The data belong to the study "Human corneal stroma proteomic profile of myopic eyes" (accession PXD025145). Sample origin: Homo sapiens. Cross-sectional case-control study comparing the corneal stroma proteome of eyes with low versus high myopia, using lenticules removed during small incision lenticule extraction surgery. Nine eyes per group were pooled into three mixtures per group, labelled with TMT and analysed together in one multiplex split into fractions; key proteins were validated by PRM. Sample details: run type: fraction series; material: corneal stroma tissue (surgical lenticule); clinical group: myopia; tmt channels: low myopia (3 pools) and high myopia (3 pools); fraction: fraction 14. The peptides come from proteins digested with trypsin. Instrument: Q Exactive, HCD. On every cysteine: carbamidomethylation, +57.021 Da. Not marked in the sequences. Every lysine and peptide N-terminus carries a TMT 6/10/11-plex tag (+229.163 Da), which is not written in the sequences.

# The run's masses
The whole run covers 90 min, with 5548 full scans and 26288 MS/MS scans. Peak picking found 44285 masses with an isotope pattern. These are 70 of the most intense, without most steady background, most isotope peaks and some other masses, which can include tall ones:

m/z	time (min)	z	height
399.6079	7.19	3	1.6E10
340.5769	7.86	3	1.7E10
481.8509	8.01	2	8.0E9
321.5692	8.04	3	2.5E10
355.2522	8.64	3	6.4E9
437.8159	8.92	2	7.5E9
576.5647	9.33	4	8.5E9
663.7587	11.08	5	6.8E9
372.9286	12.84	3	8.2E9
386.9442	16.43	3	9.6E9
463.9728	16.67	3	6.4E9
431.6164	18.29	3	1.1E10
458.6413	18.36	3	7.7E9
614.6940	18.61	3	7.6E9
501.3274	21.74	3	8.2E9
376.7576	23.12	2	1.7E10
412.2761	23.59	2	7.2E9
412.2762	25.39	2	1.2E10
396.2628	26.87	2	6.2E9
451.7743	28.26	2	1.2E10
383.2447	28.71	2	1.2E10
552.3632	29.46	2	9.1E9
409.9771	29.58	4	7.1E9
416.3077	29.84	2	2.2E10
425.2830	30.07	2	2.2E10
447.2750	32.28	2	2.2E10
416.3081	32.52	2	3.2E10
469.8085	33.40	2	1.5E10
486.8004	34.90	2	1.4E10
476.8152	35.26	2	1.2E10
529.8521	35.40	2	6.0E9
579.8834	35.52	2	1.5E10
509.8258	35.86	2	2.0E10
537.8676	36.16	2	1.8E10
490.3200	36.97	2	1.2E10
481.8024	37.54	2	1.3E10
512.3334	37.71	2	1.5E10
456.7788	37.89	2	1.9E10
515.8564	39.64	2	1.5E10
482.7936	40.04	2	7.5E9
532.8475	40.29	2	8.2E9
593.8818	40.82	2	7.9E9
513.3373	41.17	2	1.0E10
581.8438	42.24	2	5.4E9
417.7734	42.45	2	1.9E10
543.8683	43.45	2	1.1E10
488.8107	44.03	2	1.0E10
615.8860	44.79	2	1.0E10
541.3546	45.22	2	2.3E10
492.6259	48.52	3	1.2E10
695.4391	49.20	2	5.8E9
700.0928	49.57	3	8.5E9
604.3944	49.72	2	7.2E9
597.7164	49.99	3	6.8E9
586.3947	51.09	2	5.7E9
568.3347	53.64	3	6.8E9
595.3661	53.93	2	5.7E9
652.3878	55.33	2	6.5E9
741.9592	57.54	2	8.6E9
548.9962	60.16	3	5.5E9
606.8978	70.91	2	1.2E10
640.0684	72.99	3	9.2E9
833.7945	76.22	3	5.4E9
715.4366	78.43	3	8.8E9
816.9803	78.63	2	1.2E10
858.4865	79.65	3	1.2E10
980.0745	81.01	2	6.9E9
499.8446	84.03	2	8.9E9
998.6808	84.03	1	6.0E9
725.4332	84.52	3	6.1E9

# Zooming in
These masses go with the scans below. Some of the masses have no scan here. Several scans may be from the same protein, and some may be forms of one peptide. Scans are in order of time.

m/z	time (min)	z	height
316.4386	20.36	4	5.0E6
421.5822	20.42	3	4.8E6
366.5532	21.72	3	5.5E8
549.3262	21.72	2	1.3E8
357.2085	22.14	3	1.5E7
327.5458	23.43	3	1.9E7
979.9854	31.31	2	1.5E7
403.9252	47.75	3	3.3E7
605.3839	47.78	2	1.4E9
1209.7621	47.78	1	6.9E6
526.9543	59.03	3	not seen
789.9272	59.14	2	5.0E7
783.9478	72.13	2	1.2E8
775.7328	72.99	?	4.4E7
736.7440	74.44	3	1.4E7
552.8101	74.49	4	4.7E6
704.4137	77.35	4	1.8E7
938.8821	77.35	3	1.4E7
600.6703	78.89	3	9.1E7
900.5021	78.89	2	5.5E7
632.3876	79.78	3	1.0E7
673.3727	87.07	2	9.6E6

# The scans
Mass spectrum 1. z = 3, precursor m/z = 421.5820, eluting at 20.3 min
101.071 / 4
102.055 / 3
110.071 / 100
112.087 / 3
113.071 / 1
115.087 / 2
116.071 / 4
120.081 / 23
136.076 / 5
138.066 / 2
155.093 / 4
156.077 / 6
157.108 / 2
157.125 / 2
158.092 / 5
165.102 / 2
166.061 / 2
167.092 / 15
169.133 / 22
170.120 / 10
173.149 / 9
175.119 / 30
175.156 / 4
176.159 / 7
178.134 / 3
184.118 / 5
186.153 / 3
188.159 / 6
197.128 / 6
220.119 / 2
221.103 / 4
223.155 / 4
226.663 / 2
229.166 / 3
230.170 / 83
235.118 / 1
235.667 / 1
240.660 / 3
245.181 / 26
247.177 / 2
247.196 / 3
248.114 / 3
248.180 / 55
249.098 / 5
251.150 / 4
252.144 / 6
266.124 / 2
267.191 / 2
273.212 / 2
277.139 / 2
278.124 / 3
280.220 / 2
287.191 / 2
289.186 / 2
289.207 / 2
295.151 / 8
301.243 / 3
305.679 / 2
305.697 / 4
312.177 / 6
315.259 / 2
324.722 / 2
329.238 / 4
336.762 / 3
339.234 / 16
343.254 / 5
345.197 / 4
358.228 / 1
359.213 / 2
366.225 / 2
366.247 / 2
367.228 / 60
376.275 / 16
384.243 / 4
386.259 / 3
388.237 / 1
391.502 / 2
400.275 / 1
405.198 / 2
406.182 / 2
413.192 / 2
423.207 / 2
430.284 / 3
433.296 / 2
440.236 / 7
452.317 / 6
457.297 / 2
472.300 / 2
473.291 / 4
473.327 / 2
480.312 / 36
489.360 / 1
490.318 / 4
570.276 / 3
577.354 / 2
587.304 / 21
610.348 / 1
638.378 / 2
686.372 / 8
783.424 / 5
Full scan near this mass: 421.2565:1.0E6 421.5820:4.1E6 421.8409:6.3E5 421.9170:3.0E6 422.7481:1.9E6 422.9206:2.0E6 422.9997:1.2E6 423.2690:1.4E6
Ion assignments: imm(Q) at 101.071; imm(H) at 110.071; imm(R-NH3) at 112.087; imm(F) at 120.081; y1-H2O at 157.108; y1-NH3 at 158.092; int PV-CO at 169.133; y1 at 175.119; b1++ at 184.118; int PV at 197.128; tag ion at 230.170; b2++ at 240.660; int QH at 266.124; b3++ at 289.186; y2-NH3 at 295.151; y2 at 312.177; a1 at 339.234; b1 at 367.228; int FQH at 413.192; y3-NH3 at 423.207; y3 at 440.236; a2 at 452.317; b2 at 480.312; y4-NH3 at 570.276; y4 at 587.304; y5 at 686.372; y6 at 783.424
Peptide candidates:
  HLPVFQHR (99%)

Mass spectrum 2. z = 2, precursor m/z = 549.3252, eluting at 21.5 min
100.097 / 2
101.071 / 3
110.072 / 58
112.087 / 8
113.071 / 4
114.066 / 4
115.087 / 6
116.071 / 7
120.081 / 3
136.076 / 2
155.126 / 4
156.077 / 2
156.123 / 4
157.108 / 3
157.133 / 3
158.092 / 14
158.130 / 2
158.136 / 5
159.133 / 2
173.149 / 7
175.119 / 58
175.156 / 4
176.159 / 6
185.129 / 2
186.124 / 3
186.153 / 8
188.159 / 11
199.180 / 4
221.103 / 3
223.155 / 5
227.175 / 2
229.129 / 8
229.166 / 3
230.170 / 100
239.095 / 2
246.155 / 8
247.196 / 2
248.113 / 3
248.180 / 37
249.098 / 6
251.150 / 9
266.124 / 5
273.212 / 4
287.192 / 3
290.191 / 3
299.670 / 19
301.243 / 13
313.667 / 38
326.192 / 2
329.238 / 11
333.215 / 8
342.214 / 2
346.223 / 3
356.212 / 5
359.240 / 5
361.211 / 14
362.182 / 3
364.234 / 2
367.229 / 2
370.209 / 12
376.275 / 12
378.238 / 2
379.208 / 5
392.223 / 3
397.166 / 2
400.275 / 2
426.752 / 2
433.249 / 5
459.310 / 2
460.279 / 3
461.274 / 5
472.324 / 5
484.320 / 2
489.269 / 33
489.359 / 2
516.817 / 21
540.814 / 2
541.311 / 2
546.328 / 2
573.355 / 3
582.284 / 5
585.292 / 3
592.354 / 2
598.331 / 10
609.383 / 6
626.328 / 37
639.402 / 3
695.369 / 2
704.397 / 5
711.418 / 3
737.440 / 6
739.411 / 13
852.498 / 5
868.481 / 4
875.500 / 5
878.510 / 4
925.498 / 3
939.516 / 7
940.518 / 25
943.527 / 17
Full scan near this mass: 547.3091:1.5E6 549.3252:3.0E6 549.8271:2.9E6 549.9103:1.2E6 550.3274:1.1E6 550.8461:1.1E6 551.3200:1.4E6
Ion assignments: imm(Q) at 101.071; imm(H) at 110.072; imm(R-NH3) at 112.087; y1-H2O at 157.108; y1-NH3 at 158.092; y1 at 175.119; y2-NH3 at 229.129; tag ion at 230.170; y2 at 246.155; a1 at 333.215; y3-NH3 at 342.214; y3 at 359.240; b1 at 361.211; int HLI at 364.234; b4++ at 370.209; int QHL at 379.208; b5++ at 426.752; a2 at 461.274; y4 at 472.324; b2 at 489.269; precursor-NH3++ at 540.814; precursor-NH3++ isotope at 541.311; y5-NH3 at 592.354; a3 at 598.331; y5 at 609.383; b3 at 626.328; a4 at 711.418; y6 at 737.440; b4 at 739.411; b5 at 852.498
Peptide candidates:
  MQHLIAR (99%)

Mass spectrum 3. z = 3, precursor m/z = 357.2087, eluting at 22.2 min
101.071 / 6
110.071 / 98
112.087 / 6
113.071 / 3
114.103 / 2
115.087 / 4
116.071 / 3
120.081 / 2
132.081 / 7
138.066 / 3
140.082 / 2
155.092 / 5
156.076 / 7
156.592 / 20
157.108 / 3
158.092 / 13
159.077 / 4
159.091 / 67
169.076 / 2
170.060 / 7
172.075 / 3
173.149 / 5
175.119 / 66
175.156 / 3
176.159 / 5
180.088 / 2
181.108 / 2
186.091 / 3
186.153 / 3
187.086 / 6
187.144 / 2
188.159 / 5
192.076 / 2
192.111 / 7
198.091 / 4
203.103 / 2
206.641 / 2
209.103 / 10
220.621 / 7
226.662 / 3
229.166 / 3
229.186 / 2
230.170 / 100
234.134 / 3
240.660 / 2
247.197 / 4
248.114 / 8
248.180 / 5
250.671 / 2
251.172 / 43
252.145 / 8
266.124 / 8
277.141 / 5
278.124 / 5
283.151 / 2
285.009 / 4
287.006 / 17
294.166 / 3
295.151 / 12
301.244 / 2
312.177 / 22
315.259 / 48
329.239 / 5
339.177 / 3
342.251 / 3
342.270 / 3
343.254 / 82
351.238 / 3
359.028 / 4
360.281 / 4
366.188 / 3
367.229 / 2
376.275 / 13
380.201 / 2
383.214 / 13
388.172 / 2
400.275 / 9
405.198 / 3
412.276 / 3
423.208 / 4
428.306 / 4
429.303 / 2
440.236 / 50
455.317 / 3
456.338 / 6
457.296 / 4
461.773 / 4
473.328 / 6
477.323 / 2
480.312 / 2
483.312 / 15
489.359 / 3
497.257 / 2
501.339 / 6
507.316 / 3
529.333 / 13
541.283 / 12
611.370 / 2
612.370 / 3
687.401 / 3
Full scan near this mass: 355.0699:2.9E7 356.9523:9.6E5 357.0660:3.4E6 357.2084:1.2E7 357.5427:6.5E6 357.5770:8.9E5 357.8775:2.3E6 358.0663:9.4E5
Ion assignments: imm(H) at 110.071; imm(R-NH3) at 112.087; y2++ at 156.592; y1-H2O at 157.108; y1-NH3 at 158.092; int TG at 159.077; imm(W) at 159.091; y1 at 175.119; int AH-CO at 181.108; y3++ at 192.111; int AH at 209.103; y4++ at 220.621; tag ion at 230.170; int GAH at 266.124; y2-H2O at 294.166; y2-NH3 at 295.151; y2 at 312.177; a1 at 315.259; b1 at 343.254; y3-NH3 at 366.188; y3 at 383.214; y4-NH3 at 423.208; y4 at 440.236; a2 at 501.339; b2 at 529.333; y5 at 541.283; b3-H2O at 612.370; b4 at 687.401
Peptide candidates:
  LWTGAHR (99%)

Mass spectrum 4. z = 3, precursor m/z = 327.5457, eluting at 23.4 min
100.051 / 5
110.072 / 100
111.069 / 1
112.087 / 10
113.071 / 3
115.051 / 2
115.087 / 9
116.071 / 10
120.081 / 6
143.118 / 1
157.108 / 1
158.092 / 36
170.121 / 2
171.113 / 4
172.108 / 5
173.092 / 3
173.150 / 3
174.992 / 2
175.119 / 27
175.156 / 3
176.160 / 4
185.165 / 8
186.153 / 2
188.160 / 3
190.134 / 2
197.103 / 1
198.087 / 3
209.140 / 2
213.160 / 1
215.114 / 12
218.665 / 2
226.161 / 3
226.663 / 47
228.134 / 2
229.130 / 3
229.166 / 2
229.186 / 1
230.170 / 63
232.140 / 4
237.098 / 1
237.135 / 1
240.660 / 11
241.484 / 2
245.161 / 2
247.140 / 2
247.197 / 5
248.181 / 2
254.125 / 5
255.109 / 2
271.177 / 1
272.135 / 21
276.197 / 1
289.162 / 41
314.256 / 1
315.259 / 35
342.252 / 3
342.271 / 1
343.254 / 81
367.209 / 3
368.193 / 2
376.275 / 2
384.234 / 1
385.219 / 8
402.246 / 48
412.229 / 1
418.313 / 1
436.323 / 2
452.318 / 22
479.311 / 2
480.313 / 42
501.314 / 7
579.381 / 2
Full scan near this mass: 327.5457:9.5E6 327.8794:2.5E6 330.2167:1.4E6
Ion assignments: imm(H) at 110.072; imm(R-NH3) at 112.087; int GG at 115.051; int LG-CO at 143.118; y1-H2O at 157.108; y1-NH3 at 158.092; int LG at 171.113; y1 at 175.119; int VL-CO at 185.165; int HV-CO at 209.140; int VL at 213.160; y2-NH3 at 215.114; int LGG at 228.134; tag ion at 230.170; y2 at 232.140; int HV at 237.135; b2++ at 240.660; y3-NH3 at 272.135; y3 at 289.162; a1 at 315.259; b1 at 343.254; y4-H2O at 384.234; y4-NH3 at 385.219; y4 at 402.246; a2 at 452.318; b2 at 480.313; y5 at 501.314; b3 at 579.381
Peptide candidates:
  IHVLGGR (50%)
  LHVLGGR (50%)

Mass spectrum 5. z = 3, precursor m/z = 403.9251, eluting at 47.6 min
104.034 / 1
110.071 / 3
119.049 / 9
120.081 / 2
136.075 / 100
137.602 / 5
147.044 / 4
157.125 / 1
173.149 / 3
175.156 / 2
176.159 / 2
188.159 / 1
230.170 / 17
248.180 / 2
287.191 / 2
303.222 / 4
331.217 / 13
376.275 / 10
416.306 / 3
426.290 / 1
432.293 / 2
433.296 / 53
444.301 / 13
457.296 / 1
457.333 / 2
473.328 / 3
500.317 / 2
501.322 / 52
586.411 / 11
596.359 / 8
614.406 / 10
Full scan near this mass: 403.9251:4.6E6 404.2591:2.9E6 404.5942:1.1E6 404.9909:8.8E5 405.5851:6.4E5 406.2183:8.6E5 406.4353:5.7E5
Ion assignments: imm(Y) at 136.075; tag ion at 230.170; a1 at 303.222; b1 at 331.217; y1 at 376.275; a2 at 416.306; b2-H2O at 426.290; y2 at 433.296; b2 at 444.301; a3 at 473.328; b3 at 501.322; a4 at 586.411; y3 at 596.359; b4 at 614.406
Peptide candidates:
  TLGLYGK (95%)

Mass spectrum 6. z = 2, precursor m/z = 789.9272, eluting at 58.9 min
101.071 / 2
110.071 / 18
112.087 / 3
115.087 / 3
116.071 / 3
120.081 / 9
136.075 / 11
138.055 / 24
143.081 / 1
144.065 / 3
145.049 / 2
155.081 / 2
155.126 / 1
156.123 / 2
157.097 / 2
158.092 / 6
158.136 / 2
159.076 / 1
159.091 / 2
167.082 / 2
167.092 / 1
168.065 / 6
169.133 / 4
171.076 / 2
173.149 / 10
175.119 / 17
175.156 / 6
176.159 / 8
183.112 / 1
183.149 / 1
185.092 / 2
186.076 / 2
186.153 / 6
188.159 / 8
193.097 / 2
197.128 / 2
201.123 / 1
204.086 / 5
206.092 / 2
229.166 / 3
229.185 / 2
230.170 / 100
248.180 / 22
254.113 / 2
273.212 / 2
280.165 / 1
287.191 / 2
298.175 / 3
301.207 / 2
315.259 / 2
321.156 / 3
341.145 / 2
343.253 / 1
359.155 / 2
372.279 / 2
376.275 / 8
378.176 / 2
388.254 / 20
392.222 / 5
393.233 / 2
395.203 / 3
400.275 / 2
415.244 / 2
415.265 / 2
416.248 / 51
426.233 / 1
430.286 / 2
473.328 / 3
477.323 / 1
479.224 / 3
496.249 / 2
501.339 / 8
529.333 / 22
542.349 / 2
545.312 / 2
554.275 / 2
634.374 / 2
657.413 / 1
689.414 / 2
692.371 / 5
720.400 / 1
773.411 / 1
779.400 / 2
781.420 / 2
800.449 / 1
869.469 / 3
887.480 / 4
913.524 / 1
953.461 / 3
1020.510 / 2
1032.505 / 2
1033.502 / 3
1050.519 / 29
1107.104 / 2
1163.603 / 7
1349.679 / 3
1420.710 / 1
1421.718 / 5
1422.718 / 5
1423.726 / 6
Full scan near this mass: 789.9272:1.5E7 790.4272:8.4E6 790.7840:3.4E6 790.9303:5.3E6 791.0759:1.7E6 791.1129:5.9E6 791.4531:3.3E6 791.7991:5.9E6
Ion assignments: imm(R-NH3) at 112.087; imm(Y) at 136.075; y1-NH3 at 158.092; imm(W) at 159.091; y1 at 175.119; tag ion at 230.170; int LPS-H2O at 280.165; int LPS at 298.175; y2-NH3 at 321.156; int PSSS at 359.155; y3-NH3 at 378.176; a1 at 388.254; y3 at 395.203; b1 at 416.248; y4-NH3 at 479.224; y4 at 496.249; a2 at 501.339; b2 at 529.333; y6 at 692.371; y7 at 779.400; precursor-NH3++ at 781.420; b5 at 800.449; b6-H2O at 869.469; b6 at 887.480; y9 at 953.461; y10-H2O at 1032.505; y10-NH3 at 1033.502; y10 at 1050.519; y11 at 1163.603
Peptide candidates:
  WLPSSSPVTGYR (99%)

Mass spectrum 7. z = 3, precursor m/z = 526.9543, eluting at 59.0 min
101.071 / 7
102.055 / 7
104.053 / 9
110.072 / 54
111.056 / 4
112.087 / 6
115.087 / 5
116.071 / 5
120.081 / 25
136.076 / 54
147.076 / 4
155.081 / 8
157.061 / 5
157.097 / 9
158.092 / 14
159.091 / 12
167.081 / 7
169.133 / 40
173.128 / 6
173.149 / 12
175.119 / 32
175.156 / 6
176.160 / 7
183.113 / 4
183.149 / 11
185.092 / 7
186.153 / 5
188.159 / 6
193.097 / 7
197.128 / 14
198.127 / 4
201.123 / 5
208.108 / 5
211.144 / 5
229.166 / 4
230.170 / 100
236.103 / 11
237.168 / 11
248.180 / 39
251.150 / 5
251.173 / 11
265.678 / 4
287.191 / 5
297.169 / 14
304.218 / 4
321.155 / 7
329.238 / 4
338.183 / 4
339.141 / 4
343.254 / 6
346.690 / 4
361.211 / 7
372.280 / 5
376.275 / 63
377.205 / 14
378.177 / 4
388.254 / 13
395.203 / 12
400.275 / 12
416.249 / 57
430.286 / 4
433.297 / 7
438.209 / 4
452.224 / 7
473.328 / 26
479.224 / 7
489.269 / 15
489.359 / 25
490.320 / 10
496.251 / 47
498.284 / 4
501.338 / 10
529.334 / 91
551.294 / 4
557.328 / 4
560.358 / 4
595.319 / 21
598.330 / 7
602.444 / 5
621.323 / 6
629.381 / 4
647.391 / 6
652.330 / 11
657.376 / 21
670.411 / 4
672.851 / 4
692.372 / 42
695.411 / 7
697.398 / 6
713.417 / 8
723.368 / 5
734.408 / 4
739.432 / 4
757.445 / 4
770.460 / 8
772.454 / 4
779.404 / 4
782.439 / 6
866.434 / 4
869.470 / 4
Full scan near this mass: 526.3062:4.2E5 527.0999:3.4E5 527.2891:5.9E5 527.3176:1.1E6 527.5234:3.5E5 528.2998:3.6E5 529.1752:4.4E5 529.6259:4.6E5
The same neutral mass as scan 6, in a different charge state and at about the same time. Shared peaks include scan 6's b1, b2, y1, y3, y4, y6 and y7.
Ion assignments: imm(R-NH3) at 112.087; imm(Y) at 136.076; y1-NH3 at 158.092; imm(W) at 159.091; y1 at 175.119; tag ion at 230.170; y2-NH3 at 321.155; y2 at 338.183; y6++ at 346.690; y3-NH3 at 378.177; a1 at 388.254; y3 at 395.203; b1 at 416.249; y4-NH3 at 479.224; y4 at 496.251; a2 at 501.338; b2 at 529.334; y5 at 595.319; y6 at 692.372; b4-H2O at 695.411; b4 at 713.417; y7 at 779.404; b5-H2O at 782.439; y8 at 866.434; b6-H2O at 869.470
Peptide candidates:
  WLPSSSPVTGYR (99%)

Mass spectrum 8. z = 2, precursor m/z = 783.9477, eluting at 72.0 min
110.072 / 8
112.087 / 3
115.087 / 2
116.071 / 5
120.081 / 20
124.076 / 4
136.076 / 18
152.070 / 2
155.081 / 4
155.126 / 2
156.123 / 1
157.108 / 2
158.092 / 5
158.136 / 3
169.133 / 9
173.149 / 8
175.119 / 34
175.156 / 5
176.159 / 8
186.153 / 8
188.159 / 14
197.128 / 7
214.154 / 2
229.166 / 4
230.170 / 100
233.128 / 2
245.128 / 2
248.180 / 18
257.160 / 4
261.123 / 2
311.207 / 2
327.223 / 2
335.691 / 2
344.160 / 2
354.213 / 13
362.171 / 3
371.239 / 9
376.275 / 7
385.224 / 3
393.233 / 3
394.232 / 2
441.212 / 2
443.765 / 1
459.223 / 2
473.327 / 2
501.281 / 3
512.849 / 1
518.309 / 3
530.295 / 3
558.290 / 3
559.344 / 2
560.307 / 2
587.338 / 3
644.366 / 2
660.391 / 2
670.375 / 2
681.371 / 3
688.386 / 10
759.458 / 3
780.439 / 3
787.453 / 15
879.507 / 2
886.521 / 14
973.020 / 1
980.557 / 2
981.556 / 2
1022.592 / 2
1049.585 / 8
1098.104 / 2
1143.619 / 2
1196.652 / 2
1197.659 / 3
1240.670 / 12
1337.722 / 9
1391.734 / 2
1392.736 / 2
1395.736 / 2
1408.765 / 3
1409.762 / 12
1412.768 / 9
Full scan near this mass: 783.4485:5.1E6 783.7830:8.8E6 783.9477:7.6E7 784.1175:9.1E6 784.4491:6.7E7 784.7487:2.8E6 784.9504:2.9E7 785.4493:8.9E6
Ion assignments: imm(R-NH3) at 112.087; imm(F) at 120.081; imm(Y) at 136.076; y1-H2O at 157.108; y1-NH3 at 158.092; y1 at 175.119; tag ion at 230.170; y2-NH3 at 257.160; b1 at 327.223; int PYT-H2O at 344.160; y3-NH3 at 354.213; int PYT at 362.171; y3 at 371.239; y4-NH3 at 501.281; y4 at 518.309; a3 at 559.344; int PYTVV at 560.307; b3 at 587.338; a4 at 660.391; b4-H2O at 670.375; y5 at 681.371; b4 at 688.386; a5 at 759.458; y6 at 780.439; b5 at 787.453; y7 at 879.507; b6 at 886.521; y8 at 980.557; y8 isotope at 981.556; b7 at 1049.585; y9 at 1143.619; b8 at 1196.652; b8 isotope at 1197.659; y10 at 1240.670
Peptide candidates:
  PPYTVVYFPVR (99%)

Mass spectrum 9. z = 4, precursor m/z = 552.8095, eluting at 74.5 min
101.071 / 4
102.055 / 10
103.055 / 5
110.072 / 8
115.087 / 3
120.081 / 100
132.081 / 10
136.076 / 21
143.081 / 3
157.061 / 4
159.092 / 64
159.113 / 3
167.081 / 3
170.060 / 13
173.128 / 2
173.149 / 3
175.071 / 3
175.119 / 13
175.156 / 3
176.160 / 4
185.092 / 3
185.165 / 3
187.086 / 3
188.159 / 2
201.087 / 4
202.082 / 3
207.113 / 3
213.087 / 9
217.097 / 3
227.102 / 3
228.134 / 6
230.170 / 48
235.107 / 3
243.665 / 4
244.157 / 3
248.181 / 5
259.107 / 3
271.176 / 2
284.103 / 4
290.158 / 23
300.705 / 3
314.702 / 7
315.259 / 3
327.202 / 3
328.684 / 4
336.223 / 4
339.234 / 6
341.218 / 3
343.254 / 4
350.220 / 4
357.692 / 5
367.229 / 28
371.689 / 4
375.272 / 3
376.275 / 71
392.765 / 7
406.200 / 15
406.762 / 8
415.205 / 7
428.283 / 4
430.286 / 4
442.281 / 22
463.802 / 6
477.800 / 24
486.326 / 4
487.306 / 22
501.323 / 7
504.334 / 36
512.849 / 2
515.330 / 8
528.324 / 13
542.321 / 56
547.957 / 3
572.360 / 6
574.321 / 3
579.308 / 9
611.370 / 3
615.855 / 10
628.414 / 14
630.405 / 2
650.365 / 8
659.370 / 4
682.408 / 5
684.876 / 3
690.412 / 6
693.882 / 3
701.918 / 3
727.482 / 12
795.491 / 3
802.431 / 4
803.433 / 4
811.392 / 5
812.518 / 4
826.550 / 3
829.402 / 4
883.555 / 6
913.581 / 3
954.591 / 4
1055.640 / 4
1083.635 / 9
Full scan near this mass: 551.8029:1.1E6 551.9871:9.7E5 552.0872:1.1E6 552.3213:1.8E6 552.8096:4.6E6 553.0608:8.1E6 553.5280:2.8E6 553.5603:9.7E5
Ion assignments: imm(Q) at 101.071; imm(E) at 102.055; int AA-CO at 115.087; imm(F) at 120.081; int AA at 143.081; int SS-H2O at 157.061; imm(W) at 159.092; int SS at 175.071; int EA at 201.087; int SN at 202.082; int FS-CO at 207.113; int FS-H2O at 217.097; tag ion at 230.170; int FS at 235.107; y2-NH3++ at 244.157; b3++ at 314.702; int ALAA at 327.202; b4-H2O++ at 341.218; b4++ at 350.220; y1 at 376.275; b5++ at 406.762; b6++ at 442.281; b7++ at 477.800; y2-H2O at 486.326; y2-NH3 at 487.306; y2 at 504.334; b8++ at 542.321; b3-NH3 at 611.370; b9++ at 615.855; b10-H2O++ at 650.365; b10++ at 659.370; b4-NH3 at 682.408; y3 at 690.412; b11-H2O++ at 693.882; b5-NH3 at 795.491; b5 at 812.518; b6 at 883.555; b7 at 954.591; a8 at 1055.640; b8 at 1083.635
Peptide candidates:
  RLEALAAEFSSNWQK (99%)

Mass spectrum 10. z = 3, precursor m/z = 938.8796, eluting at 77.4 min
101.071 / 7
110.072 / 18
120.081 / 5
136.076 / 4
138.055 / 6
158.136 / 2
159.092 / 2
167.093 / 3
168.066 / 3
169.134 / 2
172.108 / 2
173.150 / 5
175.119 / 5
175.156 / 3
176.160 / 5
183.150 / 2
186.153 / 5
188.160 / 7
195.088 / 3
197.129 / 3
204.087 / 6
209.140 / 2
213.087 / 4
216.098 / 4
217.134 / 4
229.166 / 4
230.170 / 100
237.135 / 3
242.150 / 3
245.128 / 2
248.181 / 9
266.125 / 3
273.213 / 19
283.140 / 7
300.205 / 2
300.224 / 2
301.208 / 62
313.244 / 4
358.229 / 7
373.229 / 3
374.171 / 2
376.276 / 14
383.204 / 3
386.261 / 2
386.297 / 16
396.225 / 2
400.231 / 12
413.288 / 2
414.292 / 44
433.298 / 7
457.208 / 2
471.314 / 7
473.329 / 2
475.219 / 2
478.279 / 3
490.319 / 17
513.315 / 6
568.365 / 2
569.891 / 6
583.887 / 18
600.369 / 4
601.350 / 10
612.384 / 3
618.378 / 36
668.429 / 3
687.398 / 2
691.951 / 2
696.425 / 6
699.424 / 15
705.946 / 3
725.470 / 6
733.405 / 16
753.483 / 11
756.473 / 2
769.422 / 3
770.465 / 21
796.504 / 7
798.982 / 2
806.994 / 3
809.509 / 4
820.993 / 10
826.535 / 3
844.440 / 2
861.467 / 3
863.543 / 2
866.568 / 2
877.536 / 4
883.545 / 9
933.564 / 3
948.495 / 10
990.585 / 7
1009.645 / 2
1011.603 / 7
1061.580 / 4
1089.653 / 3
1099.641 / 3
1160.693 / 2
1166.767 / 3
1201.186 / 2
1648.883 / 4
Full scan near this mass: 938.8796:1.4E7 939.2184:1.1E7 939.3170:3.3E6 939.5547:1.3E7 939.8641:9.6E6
Ion assignments: imm(Q) at 101.071; imm(F) at 120.081; int SQ at 216.098; int PF-CO at 217.134; tag ion at 230.170; int QL at 242.150; int PF at 245.128; a1 at 273.213; int PGQ at 283.140; b1 at 301.208; int PFE at 374.171; y1 at 376.276; a2 at 386.297; int LPGQ at 396.225; b2 at 414.292; y2 at 433.298; int PFET at 475.219; y3 at 490.319; b4 at 568.365; b7++ at 583.887; y4-H2O at 600.369; y4-NH3 at 601.350; y4 at 618.378; a5 at 668.429; b5 at 696.425; b9++ at 705.946; y5 at 733.405; int PGQLK at 753.483; b10++ at 770.465; b6 at 809.509; b11++ at 820.993; y6-NH3 at 844.440; y6 at 861.467; b12++ at 877.536; y7 at 948.495; y8 at 1061.580; b7 at 1166.767; y18++ at 1201.186; y13 at 1648.883
Peptide candidates:
  ALPGQLKPFETLLSQN(+0.98)QGGK (99%)

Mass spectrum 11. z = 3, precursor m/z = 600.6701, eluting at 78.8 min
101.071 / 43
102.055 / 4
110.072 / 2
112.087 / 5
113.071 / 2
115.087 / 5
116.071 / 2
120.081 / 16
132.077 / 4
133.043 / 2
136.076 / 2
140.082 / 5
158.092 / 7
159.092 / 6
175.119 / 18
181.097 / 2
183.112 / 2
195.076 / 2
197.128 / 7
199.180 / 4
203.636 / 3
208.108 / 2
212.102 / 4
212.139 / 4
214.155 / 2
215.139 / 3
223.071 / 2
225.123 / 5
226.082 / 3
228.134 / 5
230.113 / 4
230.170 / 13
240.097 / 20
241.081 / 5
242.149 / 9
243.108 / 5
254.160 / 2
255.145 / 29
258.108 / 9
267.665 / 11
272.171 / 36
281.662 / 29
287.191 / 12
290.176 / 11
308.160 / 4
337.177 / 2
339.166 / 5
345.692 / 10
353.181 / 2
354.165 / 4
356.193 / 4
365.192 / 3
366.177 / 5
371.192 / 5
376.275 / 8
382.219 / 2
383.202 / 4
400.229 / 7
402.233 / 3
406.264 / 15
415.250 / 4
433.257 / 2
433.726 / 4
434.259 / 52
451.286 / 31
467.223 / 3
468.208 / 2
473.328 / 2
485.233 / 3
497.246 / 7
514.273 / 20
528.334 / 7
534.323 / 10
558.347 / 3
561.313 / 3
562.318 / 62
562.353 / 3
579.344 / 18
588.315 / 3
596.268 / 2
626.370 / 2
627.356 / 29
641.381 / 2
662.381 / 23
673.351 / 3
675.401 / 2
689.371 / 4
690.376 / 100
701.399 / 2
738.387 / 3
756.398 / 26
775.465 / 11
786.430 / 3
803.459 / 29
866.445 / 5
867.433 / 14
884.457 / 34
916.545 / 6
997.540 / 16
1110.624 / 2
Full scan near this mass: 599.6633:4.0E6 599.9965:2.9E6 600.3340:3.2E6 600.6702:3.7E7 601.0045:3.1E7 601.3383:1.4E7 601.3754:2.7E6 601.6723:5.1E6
Ion assignments: imm(Q) at 101.071; imm(E) at 102.055; imm(R-NH3) at 112.087; imm(F) at 120.081; y1-NH3 at 158.092; y1 at 175.119; int QL-CO at 214.155; int LN at 228.134; int QE-CO at 230.113; tag ion at 230.170; int QE-H2O at 240.097; int QL at 242.149; int NQ at 243.108; y2-H2O at 254.160; y2-NH3 at 255.145; int QE at 258.108; y2 at 272.171; b1 at 287.191; int LQE-H2O at 353.181; int LNQ at 356.193; int LQE at 371.192; y3-H2O at 382.219; y3-NH3 at 383.202; y3 at 400.229; a2 at 406.264; y7-H2O++ at 433.726; b2 at 434.259; int QELN at 485.233; y4-NH3 at 497.246; y4 at 514.273; a3 at 534.323; b3 at 562.318; y5 at 627.356; a4 at 662.381; b4-NH3 at 673.351; b4 at 690.376; y6-H2O at 738.387; y6 at 756.398; a5 at 775.465; b5-NH3 at 786.430; b5 at 803.459; y7-H2O at 866.445; y7-NH3 at 867.433; y7 at 884.457; b6 at 916.545; y8 at 997.540; y9 at 1110.624
Peptide candidates:
  GFQQLLQELNQPR (99%)

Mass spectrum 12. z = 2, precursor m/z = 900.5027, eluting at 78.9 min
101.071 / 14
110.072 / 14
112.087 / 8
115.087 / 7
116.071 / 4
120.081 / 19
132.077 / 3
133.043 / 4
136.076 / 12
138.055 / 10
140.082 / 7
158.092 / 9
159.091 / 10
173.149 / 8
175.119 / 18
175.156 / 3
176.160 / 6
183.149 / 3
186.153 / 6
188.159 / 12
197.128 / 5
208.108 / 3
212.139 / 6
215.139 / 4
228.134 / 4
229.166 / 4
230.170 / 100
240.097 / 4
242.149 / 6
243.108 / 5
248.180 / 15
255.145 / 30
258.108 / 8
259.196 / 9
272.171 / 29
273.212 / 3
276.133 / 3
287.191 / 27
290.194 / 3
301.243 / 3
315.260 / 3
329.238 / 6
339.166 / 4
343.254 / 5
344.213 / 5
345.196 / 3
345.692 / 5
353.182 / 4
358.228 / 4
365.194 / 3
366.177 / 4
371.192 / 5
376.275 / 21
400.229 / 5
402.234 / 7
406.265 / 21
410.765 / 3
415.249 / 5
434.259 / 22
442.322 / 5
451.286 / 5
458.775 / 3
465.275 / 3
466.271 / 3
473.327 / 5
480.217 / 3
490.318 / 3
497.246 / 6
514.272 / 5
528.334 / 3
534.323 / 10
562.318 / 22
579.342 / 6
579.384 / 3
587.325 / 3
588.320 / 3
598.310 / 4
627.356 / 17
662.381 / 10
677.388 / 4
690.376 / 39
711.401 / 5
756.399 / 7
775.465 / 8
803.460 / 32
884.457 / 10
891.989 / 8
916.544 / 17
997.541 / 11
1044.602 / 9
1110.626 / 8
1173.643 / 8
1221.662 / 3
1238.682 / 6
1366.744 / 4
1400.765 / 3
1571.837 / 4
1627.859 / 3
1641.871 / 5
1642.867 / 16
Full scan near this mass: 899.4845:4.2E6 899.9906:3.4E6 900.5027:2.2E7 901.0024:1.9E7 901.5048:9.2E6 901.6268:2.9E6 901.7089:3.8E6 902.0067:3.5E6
Same neutral mass as scan 11, at another charge and at about the same time. Recurring here: scan 11's y2, y3, y4, y5, y6, y7, y8 and y9.
Ion assignments: imm(Q) at 101.071; imm(R-NH3) at 112.087; imm(F) at 120.081; y1-NH3 at 158.092; y1 at 175.119; int LN at 228.134; tag ion at 230.170; int QE-H2O at 240.097; int QL at 242.149; int NQ at 243.108; y2-NH3 at 255.145; int QE at 258.108; a1 at 259.196; y2 at 272.171; int FQ at 276.133; b1 at 287.191; int LQE-H2O at 353.182; int LQE at 371.192; y3 at 400.229; a2 at 406.265; b2 at 434.259; y4-NH3 at 497.246; y4 at 514.272; a3 at 534.323; b3 at 562.318; y5 at 627.356; a4 at 662.381; b4 at 690.376; y6 at 756.399; a5 at 775.465; b5 at 803.460; y7 at 884.457; precursor-NH3++ at 891.989; b6 at 916.544; y8 at 997.541; b7 at 1044.602; y9 at 1110.626; b8 at 1173.643; y10-NH3 at 1221.662; y10 at 1238.682; y11 at 1366.744; b10 at 1400.765
Peptide candidates:
  GFQQLLQELNQPR (99%)

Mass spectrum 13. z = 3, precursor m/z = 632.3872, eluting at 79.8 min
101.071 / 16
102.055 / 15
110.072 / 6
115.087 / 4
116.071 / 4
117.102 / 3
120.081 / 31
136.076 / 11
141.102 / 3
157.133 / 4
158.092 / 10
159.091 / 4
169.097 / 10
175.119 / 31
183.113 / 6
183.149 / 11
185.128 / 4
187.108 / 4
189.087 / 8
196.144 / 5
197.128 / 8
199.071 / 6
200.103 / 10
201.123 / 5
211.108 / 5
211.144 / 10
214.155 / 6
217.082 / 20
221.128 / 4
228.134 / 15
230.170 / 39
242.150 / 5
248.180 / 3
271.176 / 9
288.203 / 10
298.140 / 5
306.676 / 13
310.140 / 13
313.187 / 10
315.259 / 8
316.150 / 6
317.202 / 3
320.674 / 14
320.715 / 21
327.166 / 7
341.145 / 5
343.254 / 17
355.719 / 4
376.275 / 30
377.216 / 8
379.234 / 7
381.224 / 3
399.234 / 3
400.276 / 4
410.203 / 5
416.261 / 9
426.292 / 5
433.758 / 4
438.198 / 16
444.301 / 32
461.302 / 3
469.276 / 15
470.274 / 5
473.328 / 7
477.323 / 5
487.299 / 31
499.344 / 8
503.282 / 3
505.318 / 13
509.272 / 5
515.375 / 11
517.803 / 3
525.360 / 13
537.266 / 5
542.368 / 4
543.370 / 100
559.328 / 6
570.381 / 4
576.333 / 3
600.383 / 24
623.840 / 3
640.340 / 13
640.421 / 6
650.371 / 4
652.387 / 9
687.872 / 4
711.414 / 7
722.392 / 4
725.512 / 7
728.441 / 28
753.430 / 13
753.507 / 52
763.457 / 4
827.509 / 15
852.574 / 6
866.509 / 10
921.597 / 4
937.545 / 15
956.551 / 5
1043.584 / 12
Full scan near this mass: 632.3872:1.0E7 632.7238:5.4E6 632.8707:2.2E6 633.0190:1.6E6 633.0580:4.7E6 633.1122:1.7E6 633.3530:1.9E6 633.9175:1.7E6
Ion assignments: imm(Q) at 101.071; imm(E) at 102.055; int IA-CO at 157.133; y1-NH3 at 158.092; int VS-H2O at 169.097; y1 at 175.119; int TV-H2O at 183.113; int PL-CO at 183.149; int IA at 185.128; int VS at 187.108; int SE-CO at 189.087; int VP at 197.128; int SE-H2O at 199.071; int AQ at 200.103; int TV at 201.123; int PL at 211.144; int QI-CO at 214.155; int SE at 217.082; int VQ at 228.134; tag ion at 230.170; int QI at 242.150; y2-NH3 at 271.176; y2 at 288.203; int VSE-H2O at 298.140; int QIA at 313.187; a1 at 315.259; int VSE at 316.150; b1 at 343.254; y3-NH3 at 399.234; y3 at 416.261; b2-H2O at 426.292; b2 at 444.301; y4-NH3 at 470.274; y4 at 487.299; a3 at 515.375; b3-H2O at 525.360; b3 at 543.370; y5 at 600.383; b4 at 640.421; y6-NH3 at 711.414; a5 at 725.512; y6 at 728.441; b5 at 753.507; y7 at 827.509; b6 at 852.574; b7-H2O at 921.597; y8 at 956.551; y9 at 1043.584
Peptide candidates:
  ITVPLVSEVQIAQLR (99%)

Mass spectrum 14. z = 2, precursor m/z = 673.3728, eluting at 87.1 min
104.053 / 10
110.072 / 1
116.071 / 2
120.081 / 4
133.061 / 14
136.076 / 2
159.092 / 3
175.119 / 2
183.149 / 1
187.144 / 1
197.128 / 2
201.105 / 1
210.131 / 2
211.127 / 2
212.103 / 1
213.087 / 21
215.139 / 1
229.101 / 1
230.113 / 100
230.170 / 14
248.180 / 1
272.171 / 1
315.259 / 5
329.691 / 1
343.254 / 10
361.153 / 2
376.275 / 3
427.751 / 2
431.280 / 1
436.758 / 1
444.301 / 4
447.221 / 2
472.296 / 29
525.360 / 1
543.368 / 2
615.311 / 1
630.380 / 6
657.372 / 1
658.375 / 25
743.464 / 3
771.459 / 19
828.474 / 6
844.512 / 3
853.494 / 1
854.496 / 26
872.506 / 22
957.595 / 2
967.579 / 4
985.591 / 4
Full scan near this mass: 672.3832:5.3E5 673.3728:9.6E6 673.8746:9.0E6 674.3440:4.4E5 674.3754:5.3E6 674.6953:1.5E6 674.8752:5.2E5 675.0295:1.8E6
Ion assignments: imm(M) at 104.053; y1 at 133.061; imm(W) at 159.092; int LT-CO at 187.144; int LT-H2O at 197.128; int MP-CO at 201.105; y2-H2O at 212.103; y2-NH3 at 213.087; int LT at 215.139; int MP at 229.101; y2 at 230.113; tag ion at 230.170; a1 at 315.259; b1 at 343.254; y3 at 361.153; a2 at 444.301; b2 at 472.296; a3 at 630.380; b3 at 658.375; a4 at 743.464; b4 at 771.459; a5 at 844.512; b5-H2O at 854.496; b5 at 872.506; a6 at 957.595; b6-H2O at 967.579; b6 at 985.591
Peptide candidates:
  LEWLTLMPN (99%)

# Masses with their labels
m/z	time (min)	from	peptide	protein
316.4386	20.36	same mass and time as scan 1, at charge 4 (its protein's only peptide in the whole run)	HLPVFQHR	NIT1 (rests on one peptide)
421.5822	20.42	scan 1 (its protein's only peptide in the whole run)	HLPVFQHR	NIT1 (rests on one peptide)
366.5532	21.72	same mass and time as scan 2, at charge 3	MQHLIAR	PKM
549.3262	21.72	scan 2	MQHLIAR	PKM
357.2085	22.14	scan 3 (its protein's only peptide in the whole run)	LWTGAHR	LMF2 (rests on one peptide)
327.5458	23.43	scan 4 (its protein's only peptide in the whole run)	IHVLGGR (I or L uncertain)	HINT1 (or a close relative) (rests on one peptide)
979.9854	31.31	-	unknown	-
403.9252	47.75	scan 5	TLGLYGK	GSTP1 (or a close relative)
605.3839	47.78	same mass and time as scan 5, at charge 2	TLGLYGK	GSTP1 (or a close relative)
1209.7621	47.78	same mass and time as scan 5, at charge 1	TLGLYGK	GSTP1 (or a close relative)
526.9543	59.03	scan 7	WLPSSSPVTGYR	FN1
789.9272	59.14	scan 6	WLPSSSPVTGYR	FN1
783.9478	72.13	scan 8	PPYTVVYFPVR	GSTP1
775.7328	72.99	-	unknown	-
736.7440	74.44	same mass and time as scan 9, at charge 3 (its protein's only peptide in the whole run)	RLEALAAEFSSNWQK	SUN2 (rests on one peptide)
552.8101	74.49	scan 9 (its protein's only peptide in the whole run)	RLEALAAEFSSNWQK	SUN2 (rests on one peptide)
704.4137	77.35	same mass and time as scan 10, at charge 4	ALPGQLKPFETLLSQN(+0.98)QGGK	GSTP1
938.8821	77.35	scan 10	ALPGQLKPFETLLSQN(+0.98)QGGK	GSTP1
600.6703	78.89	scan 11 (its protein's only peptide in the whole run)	GFQQLLQELNQPR	SERPINA5 (rests on one peptide)
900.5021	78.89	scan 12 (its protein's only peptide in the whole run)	GFQQLLQELNQPR	SERPINA5 (rests on one peptide)
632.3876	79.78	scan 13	ITVPLVSEVQIAQLR	ESYT2
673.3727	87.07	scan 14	LEWLTLMPN	ESYT2

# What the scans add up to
- Scans 5, 8 and 10: 3 peptides of Glutathione S-transferase P (GSTP1, P09211). These scans cover residues 2-12, 76-82 and 122-141 of its 210 residues. 1 of the peptides could also come from a close relative.
- Scans 13 and 14: 2 peptides of Extended synaptotagmin-2 (ESYT2, A0FGR8). These scans cover residues 365-379 and 503-511 of its 921 residues.